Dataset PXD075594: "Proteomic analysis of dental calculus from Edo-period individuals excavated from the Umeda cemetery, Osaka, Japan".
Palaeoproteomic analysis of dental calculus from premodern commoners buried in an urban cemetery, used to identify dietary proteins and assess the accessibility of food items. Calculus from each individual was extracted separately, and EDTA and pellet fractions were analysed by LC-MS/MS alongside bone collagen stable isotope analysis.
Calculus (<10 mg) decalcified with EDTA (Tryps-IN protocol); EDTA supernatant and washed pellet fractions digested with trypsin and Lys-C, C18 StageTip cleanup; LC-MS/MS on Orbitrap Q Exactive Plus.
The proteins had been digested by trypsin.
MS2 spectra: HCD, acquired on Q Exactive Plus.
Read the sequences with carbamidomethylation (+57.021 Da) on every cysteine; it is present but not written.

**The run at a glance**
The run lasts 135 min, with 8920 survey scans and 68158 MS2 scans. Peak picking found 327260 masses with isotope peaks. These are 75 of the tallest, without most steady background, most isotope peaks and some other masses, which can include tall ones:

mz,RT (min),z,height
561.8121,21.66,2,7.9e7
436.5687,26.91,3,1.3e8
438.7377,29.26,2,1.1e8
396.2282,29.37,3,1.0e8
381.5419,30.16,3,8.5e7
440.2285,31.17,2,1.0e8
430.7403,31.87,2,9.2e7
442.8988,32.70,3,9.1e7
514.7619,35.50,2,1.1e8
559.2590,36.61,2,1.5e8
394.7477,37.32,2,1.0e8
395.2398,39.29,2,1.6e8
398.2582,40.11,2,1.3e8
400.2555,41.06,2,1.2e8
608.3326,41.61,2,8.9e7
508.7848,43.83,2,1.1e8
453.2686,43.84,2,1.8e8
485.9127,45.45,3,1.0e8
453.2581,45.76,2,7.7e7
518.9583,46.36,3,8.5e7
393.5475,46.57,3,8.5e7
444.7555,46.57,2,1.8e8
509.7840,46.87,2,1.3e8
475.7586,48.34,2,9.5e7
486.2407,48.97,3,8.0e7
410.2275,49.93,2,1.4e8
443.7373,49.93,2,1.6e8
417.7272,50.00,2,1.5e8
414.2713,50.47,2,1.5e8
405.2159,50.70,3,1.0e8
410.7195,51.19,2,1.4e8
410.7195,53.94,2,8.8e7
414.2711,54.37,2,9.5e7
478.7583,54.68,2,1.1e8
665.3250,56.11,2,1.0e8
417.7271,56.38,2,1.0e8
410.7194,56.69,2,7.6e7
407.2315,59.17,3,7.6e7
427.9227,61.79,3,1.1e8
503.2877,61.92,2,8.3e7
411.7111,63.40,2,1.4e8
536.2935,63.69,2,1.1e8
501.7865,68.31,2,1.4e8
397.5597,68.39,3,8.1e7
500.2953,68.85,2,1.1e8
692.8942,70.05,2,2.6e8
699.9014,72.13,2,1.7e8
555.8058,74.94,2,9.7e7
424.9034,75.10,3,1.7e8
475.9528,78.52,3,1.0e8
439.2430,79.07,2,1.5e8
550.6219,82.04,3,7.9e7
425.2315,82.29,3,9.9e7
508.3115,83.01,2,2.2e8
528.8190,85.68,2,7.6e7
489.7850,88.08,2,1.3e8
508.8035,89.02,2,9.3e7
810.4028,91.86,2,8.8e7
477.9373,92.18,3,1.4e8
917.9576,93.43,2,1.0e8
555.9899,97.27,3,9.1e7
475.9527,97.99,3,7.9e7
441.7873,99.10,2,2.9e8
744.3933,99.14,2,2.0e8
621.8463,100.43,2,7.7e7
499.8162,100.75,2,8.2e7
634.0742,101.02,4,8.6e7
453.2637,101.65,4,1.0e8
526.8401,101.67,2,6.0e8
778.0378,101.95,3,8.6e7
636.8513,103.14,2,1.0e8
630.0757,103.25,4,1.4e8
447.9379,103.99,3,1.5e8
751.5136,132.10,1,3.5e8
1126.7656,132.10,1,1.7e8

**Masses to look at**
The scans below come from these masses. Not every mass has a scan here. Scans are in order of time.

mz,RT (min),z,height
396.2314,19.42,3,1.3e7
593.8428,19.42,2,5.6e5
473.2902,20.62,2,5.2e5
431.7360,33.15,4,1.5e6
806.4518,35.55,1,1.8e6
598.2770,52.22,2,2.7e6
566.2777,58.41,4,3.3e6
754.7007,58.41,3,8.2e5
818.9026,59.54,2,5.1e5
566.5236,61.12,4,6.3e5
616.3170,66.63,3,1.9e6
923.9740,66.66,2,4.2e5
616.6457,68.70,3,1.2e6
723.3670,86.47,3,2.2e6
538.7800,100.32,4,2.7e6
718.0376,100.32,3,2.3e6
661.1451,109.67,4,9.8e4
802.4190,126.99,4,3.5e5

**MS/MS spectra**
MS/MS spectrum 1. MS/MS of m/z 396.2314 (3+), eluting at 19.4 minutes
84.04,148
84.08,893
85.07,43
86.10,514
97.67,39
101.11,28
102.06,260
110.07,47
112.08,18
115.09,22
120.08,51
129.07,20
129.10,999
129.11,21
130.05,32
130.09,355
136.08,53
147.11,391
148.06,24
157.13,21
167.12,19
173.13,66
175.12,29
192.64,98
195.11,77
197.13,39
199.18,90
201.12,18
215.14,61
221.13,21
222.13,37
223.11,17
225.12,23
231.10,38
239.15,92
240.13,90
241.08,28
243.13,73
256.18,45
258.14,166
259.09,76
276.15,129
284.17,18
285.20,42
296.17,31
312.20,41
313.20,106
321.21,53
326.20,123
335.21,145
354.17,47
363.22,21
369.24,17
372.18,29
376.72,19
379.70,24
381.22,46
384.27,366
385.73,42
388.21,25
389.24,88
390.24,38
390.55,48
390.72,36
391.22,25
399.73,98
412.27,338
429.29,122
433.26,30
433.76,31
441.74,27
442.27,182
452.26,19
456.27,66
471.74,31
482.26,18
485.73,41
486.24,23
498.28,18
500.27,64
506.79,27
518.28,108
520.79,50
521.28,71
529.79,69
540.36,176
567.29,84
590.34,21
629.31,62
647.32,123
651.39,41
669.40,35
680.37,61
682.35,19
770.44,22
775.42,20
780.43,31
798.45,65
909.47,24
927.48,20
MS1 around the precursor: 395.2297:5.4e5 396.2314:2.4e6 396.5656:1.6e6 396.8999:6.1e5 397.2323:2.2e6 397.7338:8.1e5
Proposed peptide: VRGVKEELEK, probability 0.99
Assignments:
m/z 147.11: y1
m/z 276.15: y2
m/z 389.24: y3
m/z 518.28: y4
m/z 647.32: y5
m/z 775.42: y6
m/z 388.21: y6^2+
m/z 256.18: b2
m/z 313.20: b3
m/z 412.27: b4
m/z 540.36: b5
m/z 669.40: b6
m/z 335.21: b6^2+
m/z 798.45: b7
m/z 399.73: b7^2+
m/z 456.27: b8^2+
m/z 520.79: b9^2+
m/z 129.10: y1-H2O
m/z 130.09: y1-NH3
m/z 258.14: y2-H2O
m/z 500.27: y4-H2O
m/z 629.31: y5-H2O
m/z 379.70: y6-NH3^2+
m/z 239.15: b2-NH3
m/z 120.08: b2-NH3^2+
m/z 296.17: b3-NH3
m/z 651.39: b6-H2O
m/z 326.20: b6-H2O^2+
m/z 780.43: b7-H2O
m/z 390.72: b7-H2O^2+
m/z 391.22: b7-NH3^2+
m/z 285.20: a3
m/z 384.27: a4
m/z 390.55: parent-NH3^3+
m/z 215.14: EL-CO internal
m/z 225.12: EL-H2O internal
m/z 231.10: EE-CO internal
m/z 241.08: EE-H2O internal
m/z 243.13: EL internal
m/z 259.09: EE internal
m/z 354.17: EEL-H2O internal
m/z 372.18: EEL internal
m/z 84.04: E-H2O immonium
m/z 84.08: K-NH3 immonium
m/z 86.10: L/I immonium
m/z 101.11: K immonium
m/z 102.06: E immonium

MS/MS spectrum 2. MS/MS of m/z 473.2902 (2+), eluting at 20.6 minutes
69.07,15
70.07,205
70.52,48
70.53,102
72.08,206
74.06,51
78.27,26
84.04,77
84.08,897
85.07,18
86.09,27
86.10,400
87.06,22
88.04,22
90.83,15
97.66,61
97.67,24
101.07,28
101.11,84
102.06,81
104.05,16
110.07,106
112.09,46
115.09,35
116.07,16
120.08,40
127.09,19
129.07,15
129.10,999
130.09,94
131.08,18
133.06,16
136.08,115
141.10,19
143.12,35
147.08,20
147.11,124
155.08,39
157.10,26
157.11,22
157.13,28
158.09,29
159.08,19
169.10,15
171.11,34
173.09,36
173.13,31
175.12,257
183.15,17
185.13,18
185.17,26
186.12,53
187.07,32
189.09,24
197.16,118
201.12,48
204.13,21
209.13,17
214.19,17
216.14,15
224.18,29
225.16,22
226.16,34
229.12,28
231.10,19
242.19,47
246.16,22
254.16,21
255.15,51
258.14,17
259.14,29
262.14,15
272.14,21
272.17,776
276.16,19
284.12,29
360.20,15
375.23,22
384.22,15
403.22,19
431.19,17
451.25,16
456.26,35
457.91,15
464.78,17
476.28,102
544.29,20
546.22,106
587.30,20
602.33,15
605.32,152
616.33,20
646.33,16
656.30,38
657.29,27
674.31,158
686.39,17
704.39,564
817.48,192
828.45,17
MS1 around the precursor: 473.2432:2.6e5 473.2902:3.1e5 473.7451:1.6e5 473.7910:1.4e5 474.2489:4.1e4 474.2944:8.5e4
Proposed peptide: KIVETVTR, probability 0.98
Assignments:
m/z 175.12: y1
m/z 276.16: y2
m/z 375.23: y3
m/z 476.28: y4
m/z 605.32: y5
m/z 704.39: y6
m/z 817.48: y7
m/z 242.19: b2
m/z 157.11: y1-H2O
m/z 158.09: y1-NH3
m/z 259.14: y2-NH3
m/z 686.39: y6-H2O
m/z 224.18: b2-H2O
m/z 225.16: b2-NH3
m/z 101.11: a1
m/z 214.19: a2
m/z 464.78: parent-NH3^2+
m/z 72.08: V immonium
m/z 74.06: T immonium
m/z 84.04: E-H2O immonium
m/z 84.08: K-NH3 immonium
m/z 86.10: L/I immonium
m/z 102.06: E immonium
m/z 112.09: R-NH3 immonium

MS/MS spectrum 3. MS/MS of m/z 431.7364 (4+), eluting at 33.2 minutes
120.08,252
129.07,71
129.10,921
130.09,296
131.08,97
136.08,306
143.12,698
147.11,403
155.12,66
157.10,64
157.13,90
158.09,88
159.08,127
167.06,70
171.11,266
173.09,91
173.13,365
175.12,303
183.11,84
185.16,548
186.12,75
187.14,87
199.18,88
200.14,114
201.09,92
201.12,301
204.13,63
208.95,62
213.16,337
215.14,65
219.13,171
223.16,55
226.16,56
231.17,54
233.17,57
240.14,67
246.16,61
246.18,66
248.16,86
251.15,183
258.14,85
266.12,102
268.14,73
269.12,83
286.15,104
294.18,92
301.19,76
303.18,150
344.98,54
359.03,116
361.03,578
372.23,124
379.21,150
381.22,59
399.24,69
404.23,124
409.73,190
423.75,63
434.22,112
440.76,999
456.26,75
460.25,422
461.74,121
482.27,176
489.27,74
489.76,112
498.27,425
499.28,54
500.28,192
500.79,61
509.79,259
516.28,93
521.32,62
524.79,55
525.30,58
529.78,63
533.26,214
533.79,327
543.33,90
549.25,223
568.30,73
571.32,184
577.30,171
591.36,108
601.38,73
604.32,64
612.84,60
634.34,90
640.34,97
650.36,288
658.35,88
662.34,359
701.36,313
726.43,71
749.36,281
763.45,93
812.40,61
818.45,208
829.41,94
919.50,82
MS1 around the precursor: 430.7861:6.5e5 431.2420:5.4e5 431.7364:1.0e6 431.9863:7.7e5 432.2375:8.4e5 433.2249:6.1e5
Proposed peptide: ERLTASADHLREVAR, probability 0.99
Assignments:
m/z 175.12: y1
m/z 246.16: y2
m/z 372.23: y6^2+
m/z 440.76: y7^2+
m/z 294.18: y7^3+
m/z 498.27: y8^2+
m/z 533.79: y9^2+
m/z 577.30: y10^2+
m/z 286.15: b2
m/z 399.24: b3
m/z 500.28: b4
m/z 571.32: b5
m/z 658.35: b6
m/z 158.09: y1-NH3
m/z 456.26: y4-H2O
m/z 726.43: y6-NH3
m/z 489.27: y8-H2O^2+
m/z 489.76: y8-NH3^2+
m/z 524.79: y9-H2O^2+
m/z 568.30: y10-H2O^2+
m/z 604.32: y11-NH3^2+
m/z 268.14: b2-H2O
m/z 269.12: b2-NH3
m/z 381.22: b3-H2O
m/z 482.27: b4-H2O
m/z 640.34: b6-H2O
m/z 543.33: a5

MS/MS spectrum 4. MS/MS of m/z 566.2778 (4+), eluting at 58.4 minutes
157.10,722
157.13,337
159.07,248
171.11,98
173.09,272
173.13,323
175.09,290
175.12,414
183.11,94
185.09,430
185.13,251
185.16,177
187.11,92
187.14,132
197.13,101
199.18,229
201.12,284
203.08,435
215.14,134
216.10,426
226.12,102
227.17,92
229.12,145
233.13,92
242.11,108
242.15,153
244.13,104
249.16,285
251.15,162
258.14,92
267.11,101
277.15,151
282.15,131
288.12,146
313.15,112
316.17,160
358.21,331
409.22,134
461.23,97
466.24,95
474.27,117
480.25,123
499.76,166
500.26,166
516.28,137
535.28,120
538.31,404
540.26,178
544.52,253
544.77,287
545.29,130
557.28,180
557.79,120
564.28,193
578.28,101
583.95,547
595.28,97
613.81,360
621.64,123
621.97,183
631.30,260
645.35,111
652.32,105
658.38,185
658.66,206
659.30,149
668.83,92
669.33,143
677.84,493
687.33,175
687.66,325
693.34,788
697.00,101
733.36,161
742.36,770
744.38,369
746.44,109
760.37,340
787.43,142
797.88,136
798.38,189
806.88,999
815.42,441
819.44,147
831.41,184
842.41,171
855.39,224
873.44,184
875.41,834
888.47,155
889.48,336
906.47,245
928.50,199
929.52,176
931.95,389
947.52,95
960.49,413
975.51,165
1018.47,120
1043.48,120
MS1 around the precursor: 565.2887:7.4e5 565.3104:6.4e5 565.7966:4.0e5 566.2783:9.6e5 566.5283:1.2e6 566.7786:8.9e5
Proposed peptide: SPSQLHEEQVERFGASAYAR, probability 0.99
Assignments:
m/z 175.12: y1
m/z 409.22: y3
m/z 480.25: y4
m/z 842.41: y8
m/z 499.76: y9^2+
m/z 564.28: y10^2+
m/z 613.81: y11^2+
m/z 677.84: y12^2+
m/z 742.36: y13^2+
m/z 806.88: y14^2+
m/z 875.41: y15^2+
m/z 583.95: y15^3+
m/z 931.95: y16^2+
m/z 621.64: y16^3+
m/z 693.34: y18^3+
m/z 544.52: y19^4+
m/z 185.09: b2
m/z 669.33: y12-NH3^2+
m/z 733.36: y13-H2O^2+
m/z 797.88: y14-H2O^2+
m/z 798.38: y14-NH3^2+
m/z 157.10: a2
m/z 244.13: a3
m/z 216.10: GAS internal
m/z 313.15: PSQ internal
m/z 466.24: SQLH internal
m/z 500.26: y9^2+ iso1
m/z 544.77: y19^4+ iso1
m/z 621.97: y16^3+ iso1

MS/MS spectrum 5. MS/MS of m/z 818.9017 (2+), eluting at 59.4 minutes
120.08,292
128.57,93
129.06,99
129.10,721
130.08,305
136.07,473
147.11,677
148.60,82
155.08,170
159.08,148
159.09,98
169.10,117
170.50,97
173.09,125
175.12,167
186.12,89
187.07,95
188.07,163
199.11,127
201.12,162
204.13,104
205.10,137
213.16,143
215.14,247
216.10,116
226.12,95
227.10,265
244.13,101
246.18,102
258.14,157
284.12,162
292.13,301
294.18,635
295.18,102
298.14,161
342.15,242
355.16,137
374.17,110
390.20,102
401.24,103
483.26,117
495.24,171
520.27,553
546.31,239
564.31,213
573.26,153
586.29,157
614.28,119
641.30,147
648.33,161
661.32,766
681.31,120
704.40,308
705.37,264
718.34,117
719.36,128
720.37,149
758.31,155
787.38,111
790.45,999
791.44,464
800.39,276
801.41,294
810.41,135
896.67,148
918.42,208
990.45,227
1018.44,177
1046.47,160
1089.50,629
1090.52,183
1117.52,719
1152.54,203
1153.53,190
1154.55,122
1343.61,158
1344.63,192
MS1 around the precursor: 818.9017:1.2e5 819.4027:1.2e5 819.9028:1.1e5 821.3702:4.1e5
Proposed peptide: none found

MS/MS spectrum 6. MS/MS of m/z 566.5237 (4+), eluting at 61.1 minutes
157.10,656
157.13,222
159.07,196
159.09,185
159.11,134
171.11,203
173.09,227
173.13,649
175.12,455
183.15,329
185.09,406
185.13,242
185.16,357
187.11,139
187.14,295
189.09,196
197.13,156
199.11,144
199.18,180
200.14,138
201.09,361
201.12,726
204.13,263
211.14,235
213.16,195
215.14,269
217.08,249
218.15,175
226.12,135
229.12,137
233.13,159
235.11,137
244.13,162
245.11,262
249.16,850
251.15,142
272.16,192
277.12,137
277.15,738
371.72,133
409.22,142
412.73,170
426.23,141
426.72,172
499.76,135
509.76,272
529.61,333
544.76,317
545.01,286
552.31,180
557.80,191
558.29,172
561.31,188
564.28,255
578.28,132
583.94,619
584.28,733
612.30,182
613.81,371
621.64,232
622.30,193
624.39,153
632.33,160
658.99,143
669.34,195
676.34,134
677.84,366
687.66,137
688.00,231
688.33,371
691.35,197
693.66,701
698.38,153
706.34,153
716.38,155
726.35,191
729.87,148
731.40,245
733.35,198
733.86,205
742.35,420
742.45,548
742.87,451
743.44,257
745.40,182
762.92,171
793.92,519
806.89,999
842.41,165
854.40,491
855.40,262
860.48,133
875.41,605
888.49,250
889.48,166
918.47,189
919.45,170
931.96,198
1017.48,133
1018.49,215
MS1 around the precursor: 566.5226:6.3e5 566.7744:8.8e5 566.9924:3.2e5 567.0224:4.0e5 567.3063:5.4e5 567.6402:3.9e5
Against scan 4, the neutral mass is about 0.98 Da heavier. Recurring here: scan 4's y10^2+, y11^2+, y12^2+, y14^2+, y15^2+, y15^3+, y16^2+ and y16^3+. Moved by the same mass, divided by the ion's charge: that scan's y18^3+ to 693.66, y19^4+ to 544.76.
Proposed peptide: SPSQ[+0.9840]LHEEQVERFGASAYAR, probability 0.75; or SPSQLHEEQVERFGASAYAR with an M+1 precursor, probability 0.10
Deamidation and a 13C precursor both add about 1 Da.
Assignments for the first candidate:
m/z 175.12: y1
m/z 409.22: y3
m/z 842.41: y8
m/z 499.76: y9^2+
m/z 564.28: y10^2+
m/z 613.81: y11^2+
m/z 677.84: y12^2+
m/z 806.89: y14^2+
m/z 875.41: y15^2+
m/z 583.94: y15^3+
m/z 931.96: y16^2+
m/z 621.64: y16^3+
m/z 693.66: y18^3+
m/z 544.76: y19^4+
m/z 185.09: b2
m/z 733.35: y13-H2O^2+
m/z 157.10: a2
m/z 244.13: a3
m/z 545.01: y19^4+ iso1
m/z 584.28: y15^3+ iso1

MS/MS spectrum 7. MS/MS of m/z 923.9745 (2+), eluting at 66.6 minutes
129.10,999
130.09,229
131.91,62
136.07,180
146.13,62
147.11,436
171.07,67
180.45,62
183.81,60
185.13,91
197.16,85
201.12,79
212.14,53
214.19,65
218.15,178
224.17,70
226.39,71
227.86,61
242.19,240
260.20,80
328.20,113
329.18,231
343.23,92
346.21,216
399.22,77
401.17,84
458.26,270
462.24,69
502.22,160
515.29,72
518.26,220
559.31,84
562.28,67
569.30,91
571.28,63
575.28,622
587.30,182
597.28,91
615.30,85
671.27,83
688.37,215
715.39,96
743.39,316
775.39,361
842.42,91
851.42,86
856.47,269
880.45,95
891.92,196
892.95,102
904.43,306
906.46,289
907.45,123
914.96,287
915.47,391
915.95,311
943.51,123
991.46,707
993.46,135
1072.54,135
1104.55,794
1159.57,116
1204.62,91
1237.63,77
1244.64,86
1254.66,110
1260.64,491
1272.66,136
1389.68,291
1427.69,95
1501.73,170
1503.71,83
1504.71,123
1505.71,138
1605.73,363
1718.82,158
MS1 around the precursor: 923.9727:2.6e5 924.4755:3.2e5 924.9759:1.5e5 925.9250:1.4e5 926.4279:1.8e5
Proposed peptide: KLTN[+0.9840]EGVLSESIGGDQAK, probability 0.99
Assignments:
m/z 147.11: y1
m/z 218.15: y2
m/z 346.21: y3
m/z 518.26: y5
m/z 575.28: y6
m/z 688.37: y7
m/z 775.39: y8
m/z 904.43: y9
m/z 991.46: y10
m/z 1104.55: y11
m/z 1260.64: y13
m/z 1389.68: y14
m/z 1504.71: y15
m/z 1605.73: y16
m/z 1718.82: y17
m/z 242.19: b2
m/z 343.23: b3
m/z 458.26: b4
m/z 587.30: b5
m/z 743.39: b7
m/z 856.47: b8
m/z 943.51: b9
m/z 1072.54: b10
m/z 1159.57: b11
m/z 1272.66: b12
m/z 1501.73: b15
m/z 129.10: y1-H2O
m/z 130.09: y1-NH3
m/z 201.12: y2-NH3
m/z 328.20: y3-H2O
m/z 329.18: y3-NH3
m/z 851.42: y17-NH3^2+
m/z 224.17: b2-H2O
m/z 569.30: b5-H2O
m/z 571.28: b11-H2O^2+
m/z 1254.66: b12-H2O
m/z 842.42: b17-NH3^2+
m/z 214.19: a2
m/z 559.31: a5
m/z 715.39: a7
m/z 914.96: parent-H2O^2+
m/z 915.47: parent-NH3^2+
m/z 399.22: EGVL internal
m/z 401.17: N[+0.9840]EGV internal
m/z 1505.71: y15 iso1

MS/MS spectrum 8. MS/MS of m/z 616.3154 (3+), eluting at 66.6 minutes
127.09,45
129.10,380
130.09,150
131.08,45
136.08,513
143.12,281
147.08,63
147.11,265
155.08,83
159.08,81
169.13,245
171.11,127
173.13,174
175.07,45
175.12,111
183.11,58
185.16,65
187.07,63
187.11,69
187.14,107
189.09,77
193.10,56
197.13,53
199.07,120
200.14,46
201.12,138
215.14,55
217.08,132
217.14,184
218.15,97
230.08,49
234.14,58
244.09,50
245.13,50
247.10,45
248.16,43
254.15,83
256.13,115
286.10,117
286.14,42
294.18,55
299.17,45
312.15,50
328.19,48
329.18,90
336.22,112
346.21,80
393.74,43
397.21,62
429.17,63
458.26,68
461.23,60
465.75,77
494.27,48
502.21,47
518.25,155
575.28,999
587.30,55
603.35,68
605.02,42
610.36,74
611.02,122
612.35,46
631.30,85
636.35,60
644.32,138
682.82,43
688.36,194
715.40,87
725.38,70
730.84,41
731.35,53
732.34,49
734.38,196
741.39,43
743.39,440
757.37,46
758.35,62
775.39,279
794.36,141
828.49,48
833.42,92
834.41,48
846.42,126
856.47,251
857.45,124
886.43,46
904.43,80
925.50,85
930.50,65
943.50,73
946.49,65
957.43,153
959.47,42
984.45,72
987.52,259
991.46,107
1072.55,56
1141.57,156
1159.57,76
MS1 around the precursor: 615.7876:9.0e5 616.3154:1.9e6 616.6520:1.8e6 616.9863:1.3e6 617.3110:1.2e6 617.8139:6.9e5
The same neutral mass as scan 7, in a different charge state and at about the same time. Shared peaks include that scan's y2, y3, y5, y6, y7, y8, y9 and y10.
Proposed peptide: KLTN[+0.9840]EGVLSESIGGDQAK, probability 0.95
Assignments:
m/z 147.11: y1
m/z 218.15: y2
m/z 346.21: y3
m/z 461.23: y4
m/z 518.25: y5
m/z 575.28: y6
m/z 688.36: y7
m/z 775.39: y8
m/z 904.43: y9
m/z 991.46: y10
m/z 458.26: b4
m/z 587.30: b5
m/z 644.32: b6
m/z 743.39: b7
m/z 856.47: b8
m/z 943.50: b9
m/z 1072.55: b10
m/z 1159.57: b11
m/z 129.10: y1-H2O
m/z 130.09: y1-NH3
m/z 200.14: y2-H2O
m/z 201.12: y2-NH3
m/z 329.18: y3-NH3
m/z 886.43: y9-H2O
m/z 725.38: b7-H2O
m/z 925.50: b9-H2O
m/z 1141.57: b11-H2O
m/z 715.40: a7
m/z 230.08: GGD internal
m/z 286.14: EGV internal

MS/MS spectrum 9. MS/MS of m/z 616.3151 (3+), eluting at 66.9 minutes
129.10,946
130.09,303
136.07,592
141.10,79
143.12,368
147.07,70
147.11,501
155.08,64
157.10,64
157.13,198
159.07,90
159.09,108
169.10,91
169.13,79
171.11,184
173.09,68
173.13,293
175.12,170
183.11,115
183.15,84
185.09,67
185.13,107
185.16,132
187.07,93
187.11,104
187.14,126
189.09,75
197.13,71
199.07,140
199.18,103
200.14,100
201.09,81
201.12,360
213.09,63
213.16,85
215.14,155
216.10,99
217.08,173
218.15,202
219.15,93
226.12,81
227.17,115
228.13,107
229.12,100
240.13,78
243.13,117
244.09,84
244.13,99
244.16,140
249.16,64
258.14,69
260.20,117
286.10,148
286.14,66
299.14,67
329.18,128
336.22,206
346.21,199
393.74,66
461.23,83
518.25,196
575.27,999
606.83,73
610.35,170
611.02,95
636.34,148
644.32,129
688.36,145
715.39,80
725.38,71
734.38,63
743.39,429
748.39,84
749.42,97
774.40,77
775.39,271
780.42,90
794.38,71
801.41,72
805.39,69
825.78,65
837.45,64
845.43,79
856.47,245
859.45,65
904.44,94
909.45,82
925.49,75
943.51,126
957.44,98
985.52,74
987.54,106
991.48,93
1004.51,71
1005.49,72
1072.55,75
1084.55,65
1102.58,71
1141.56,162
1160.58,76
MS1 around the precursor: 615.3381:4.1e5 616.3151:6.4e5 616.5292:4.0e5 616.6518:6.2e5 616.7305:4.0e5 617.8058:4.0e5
The same precursor as scan 8 and at about the same time. Recurring here: scan 8's y2, y3, y4, y5, y6, y7, y8 and y9.
Proposed peptide: KLTN[+0.9840]EGVLSESIGGDQAK, probability 0.95
Assignments:
m/z 147.11: y1
m/z 218.15: y2
m/z 346.21: y3
m/z 461.23: y4
m/z 518.25: y5
m/z 575.27: y6
m/z 688.36: y7
m/z 775.39: y8
m/z 904.44: y9
m/z 644.32: b6
m/z 743.39: b7
m/z 856.47: b8
m/z 943.51: b9
m/z 1072.55: b10
m/z 129.10: y1-H2O
m/z 130.09: y1-NH3
m/z 200.14: y2-H2O
m/z 201.12: y2-NH3
m/z 329.18: y3-NH3
m/z 794.38: y16-H2O^2+
m/z 725.38: b7-H2O
m/z 925.49: b9-H2O
m/z 1141.56: b11-H2O
m/z 715.39: a7
m/z 228.13: IGG internal
m/z 240.13: SIG-H2O internal
m/z 258.14: SIG internal
m/z 286.14: EGV internal

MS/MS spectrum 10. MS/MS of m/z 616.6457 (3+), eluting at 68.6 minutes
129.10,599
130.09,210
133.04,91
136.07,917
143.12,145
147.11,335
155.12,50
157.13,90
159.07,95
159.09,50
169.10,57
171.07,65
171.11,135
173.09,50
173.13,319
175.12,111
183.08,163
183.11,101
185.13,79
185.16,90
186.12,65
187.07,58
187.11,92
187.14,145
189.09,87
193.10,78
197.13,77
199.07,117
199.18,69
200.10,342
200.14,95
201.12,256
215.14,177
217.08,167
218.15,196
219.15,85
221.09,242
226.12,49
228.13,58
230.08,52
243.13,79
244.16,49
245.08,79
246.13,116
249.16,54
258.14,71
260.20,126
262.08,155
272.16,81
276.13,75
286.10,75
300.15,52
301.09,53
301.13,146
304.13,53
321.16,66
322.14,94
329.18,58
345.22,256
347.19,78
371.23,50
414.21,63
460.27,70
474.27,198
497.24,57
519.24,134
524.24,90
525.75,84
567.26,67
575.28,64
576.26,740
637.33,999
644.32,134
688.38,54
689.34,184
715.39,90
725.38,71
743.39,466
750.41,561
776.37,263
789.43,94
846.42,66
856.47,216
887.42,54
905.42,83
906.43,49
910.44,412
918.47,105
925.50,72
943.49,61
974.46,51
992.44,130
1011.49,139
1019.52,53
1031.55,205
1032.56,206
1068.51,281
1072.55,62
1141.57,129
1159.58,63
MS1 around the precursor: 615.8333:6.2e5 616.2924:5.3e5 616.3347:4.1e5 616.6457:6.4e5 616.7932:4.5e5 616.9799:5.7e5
Compared with scan 7, this peptide measures about 0.98 Da heavier. The peaks in common include that scan's b7, b8, b10, b11, y1 and y2. Shifted by that mass: scan 7's y3 to 347.19, y5 to 519.24, y6 to 576.26, y7 to 689.34, y8 to 776.37.
Proposed peptide: KLTN[+0.9840]EGVLSESIGGDQ[+0.9840]AK, probability 0.95
Assignments:
m/z 147.11: y1
m/z 218.15: y2
m/z 347.19: y3
m/z 519.24: y5
m/z 576.26: y6
m/z 689.34: y7
m/z 776.37: y8
m/z 905.42: y9
m/z 992.44: y10
m/z 644.32: b6
m/z 743.39: b7
m/z 856.47: b8
m/z 1072.55: b10
m/z 1159.58: b11
m/z 129.10: y1-H2O
m/z 130.09: y1-NH3
m/z 200.14: y2-H2O
m/z 201.12: y2-NH3
m/z 329.18: y3-H2O
m/z 725.38: b7-H2O
m/z 925.50: b9-H2O
m/z 1141.57: b11-H2O
m/z 715.39: a7
m/z 228.13: IGG internal
m/z 230.08: GGD internal
m/z 258.14: SIG internal

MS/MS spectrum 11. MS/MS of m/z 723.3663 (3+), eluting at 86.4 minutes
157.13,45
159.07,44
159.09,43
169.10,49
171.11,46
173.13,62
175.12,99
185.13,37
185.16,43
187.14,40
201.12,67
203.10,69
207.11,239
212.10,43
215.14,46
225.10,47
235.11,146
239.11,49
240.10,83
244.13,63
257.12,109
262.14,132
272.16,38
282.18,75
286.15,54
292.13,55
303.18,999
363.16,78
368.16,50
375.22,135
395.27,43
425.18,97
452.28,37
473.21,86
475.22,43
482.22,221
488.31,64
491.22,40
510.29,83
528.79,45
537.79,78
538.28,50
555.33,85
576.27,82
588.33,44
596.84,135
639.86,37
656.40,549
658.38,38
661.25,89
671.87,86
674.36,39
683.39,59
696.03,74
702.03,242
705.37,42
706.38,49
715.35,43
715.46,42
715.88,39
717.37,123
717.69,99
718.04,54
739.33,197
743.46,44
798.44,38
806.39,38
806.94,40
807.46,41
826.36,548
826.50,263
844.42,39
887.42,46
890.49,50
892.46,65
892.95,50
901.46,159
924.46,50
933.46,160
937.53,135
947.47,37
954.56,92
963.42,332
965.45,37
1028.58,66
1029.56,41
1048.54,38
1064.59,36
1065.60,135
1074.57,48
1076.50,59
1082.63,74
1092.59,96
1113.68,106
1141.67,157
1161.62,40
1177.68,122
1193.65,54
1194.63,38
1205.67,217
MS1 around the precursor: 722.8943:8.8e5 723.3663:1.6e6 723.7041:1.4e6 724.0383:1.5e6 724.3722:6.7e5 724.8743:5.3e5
Proposed peptide: no confident match

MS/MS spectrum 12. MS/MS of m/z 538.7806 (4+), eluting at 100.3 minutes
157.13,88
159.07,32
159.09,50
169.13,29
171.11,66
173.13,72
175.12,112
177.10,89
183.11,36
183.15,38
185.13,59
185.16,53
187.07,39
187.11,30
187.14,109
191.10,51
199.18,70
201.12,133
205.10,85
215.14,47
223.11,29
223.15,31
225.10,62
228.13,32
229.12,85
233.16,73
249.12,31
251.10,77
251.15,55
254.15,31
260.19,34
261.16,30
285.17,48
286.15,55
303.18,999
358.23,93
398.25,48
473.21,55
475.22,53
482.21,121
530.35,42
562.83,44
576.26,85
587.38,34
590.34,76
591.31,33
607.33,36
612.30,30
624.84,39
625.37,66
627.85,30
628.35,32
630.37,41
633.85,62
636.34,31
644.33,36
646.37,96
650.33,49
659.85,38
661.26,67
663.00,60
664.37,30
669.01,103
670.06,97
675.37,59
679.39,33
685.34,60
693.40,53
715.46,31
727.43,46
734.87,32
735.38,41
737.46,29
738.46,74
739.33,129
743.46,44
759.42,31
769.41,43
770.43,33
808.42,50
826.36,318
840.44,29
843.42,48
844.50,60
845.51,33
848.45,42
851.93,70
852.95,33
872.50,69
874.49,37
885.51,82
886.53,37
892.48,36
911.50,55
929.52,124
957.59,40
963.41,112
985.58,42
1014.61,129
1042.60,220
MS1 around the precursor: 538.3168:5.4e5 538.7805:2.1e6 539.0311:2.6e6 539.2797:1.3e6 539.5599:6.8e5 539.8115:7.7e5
Proposed peptide: unidentified

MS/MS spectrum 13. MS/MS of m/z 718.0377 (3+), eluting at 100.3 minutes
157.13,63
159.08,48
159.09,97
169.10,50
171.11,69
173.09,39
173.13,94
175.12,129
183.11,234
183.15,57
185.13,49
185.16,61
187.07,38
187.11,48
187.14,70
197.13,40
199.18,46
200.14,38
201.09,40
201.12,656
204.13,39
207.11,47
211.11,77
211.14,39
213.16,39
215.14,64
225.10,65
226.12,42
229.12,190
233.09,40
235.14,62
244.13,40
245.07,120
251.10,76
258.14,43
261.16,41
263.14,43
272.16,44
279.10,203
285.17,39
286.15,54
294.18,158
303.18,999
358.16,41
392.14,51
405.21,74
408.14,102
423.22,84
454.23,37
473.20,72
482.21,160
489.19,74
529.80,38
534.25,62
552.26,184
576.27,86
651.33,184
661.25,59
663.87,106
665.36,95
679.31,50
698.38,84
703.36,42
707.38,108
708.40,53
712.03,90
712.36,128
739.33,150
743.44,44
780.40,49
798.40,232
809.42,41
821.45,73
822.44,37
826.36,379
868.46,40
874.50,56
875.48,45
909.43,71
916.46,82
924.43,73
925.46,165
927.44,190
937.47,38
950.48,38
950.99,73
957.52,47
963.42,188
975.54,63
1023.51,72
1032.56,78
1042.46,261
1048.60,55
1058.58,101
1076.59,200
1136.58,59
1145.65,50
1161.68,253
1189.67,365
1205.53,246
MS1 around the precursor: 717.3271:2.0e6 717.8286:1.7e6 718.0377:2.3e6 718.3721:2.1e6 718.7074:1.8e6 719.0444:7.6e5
Proposed peptide: no peptide assigned

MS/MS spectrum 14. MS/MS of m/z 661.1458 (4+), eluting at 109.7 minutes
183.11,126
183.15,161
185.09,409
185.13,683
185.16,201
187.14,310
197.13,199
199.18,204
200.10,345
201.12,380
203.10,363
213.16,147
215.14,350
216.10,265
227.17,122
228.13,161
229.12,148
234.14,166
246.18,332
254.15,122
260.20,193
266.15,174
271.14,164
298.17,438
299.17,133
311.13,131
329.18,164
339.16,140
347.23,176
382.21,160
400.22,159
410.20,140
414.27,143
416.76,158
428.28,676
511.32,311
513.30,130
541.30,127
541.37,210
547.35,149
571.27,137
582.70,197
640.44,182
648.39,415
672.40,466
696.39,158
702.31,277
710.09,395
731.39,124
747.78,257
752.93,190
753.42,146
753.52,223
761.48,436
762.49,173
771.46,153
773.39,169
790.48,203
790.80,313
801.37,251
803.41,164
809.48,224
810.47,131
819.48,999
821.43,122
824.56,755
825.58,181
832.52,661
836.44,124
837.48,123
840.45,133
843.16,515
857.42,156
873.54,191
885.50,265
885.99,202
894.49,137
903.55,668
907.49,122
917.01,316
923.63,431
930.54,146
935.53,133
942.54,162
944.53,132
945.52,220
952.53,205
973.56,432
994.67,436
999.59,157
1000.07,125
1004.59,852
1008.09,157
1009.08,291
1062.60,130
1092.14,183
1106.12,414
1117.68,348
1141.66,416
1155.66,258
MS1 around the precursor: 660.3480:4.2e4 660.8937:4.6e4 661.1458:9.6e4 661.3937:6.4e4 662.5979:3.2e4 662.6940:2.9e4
Proposed peptide: IASGALLGPDQRVNLRLLEIPPAVK with an M+1 precursor, probability 0.99
Assignments:
m/z 246.18: y2
m/z 414.27: y4
m/z 511.32: y5
m/z 873.54: y15^2+
m/z 582.70: y15^3+
m/z 1008.09: y18^2+
m/z 672.40: y18^3+
m/z 710.09: y19^3+
m/z 747.78: y20^3+
m/z 771.46: y21^3+
m/z 790.48: y22^3+
m/z 819.48: y23^3+
m/z 843.16: y24^3+
m/z 185.13: b2
m/z 329.18: b4
m/z 400.22: b5
m/z 513.30: b6
m/z 753.42: b15^2+
m/z 1009.08: b19^2+
m/z 999.59: y18-NH3^2+
m/z 254.15: b3-H2O
m/z 382.21: b5-H2O
m/z 1000.07: b19-H2O^2+
m/z 216.10: ASG internal
m/z 266.15: PPA internal

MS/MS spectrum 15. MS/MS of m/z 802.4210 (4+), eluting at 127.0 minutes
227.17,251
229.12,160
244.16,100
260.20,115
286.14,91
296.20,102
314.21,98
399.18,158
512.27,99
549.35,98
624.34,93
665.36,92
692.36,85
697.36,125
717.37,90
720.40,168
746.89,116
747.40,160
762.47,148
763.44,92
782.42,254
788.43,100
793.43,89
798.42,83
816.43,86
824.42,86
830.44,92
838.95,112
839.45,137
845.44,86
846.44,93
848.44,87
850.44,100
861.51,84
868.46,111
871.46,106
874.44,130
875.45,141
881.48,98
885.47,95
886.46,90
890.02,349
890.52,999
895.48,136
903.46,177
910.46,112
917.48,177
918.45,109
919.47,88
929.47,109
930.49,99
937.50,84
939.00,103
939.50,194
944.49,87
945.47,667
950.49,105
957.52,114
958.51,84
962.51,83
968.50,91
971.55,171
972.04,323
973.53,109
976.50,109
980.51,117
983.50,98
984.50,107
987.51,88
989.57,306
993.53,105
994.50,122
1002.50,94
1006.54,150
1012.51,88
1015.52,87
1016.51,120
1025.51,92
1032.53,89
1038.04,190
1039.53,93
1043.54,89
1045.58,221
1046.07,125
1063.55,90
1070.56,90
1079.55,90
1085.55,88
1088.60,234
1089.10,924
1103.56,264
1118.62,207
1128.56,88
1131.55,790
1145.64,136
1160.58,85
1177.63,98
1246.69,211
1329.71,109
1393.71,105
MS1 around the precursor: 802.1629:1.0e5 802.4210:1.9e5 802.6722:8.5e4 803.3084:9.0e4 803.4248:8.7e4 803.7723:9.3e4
Proposed peptide: DLGADRVFAWPTAEIAVM[+15.9949]GAEGAVNVVFRK with an M+1 precursor, probability 0.99
Assignments:
m/z 549.35: y4
m/z 762.47: y6
m/z 861.51: y7
m/z 989.57: y9
m/z 1118.62: y10
m/z 1246.69: y12
m/z 1393.71: y13
m/z 697.36: y13^2+
m/z 746.89: y14^2+
m/z 782.42: y15^2+
m/z 838.95: y16^2+
m/z 939.00: y18^2+
m/z 1038.04: y20^2+
m/z 692.36: y20^3+
m/z 950.49: y26^3+
m/z 229.12: b2
m/z 286.14: b3
m/z 874.44: b8
m/z 945.47: b9
m/z 1131.55: b10
m/z 1329.71: y13-CH4SO
m/z 665.36: y13-CH4SO^2+
m/z 830.44: y16-NH3^2+
m/z 930.49: y18-NH3^2+
m/z 980.51: y19-H2O^2+
m/z 848.44: b16-H2O^2+
m/z 846.44: a8
m/z 917.48: a9
m/z 1103.56: a10
m/z 399.18: PTAE internal
m/z 512.27: PTAEI internal
m/z 747.40: y14^2+ iso1
m/z 839.45: y16^2+ iso1
m/z 939.50: y18^2+ iso1

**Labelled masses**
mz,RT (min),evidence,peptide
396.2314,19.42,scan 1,VRGVKEELEK
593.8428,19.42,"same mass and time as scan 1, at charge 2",VRGVKEELEK
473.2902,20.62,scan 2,KIVETVTR
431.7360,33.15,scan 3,ERLTASADHLREVAR
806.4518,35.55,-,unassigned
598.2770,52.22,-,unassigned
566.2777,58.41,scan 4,SPSQLHEEQVERFGASAYAR
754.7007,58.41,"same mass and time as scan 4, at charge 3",SPSQLHEEQVERFGASAYAR
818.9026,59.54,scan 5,unassigned
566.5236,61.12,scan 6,SPSQ[+0.9840]LHEEQVERFGASAYAR (uncertain)
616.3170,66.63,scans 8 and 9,KLTN[+0.9840]EGVLSESIGGDQAK
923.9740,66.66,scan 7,KLTN[+0.9840]EGVLSESIGGDQAK
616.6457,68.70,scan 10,KLTN[+0.9840]EGVLSESIGGDQ[+0.9840]AK
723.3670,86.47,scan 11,unassigned
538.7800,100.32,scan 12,unassigned
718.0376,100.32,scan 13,unassigned
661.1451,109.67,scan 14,IASGALLGPDQRVNLRLLEIPPAVK with an M+1 precursor
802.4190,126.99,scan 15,DLGADRVFAWPTAEIAVM[+15.9949]GAEGAVNVVFRK with an M+1 precursor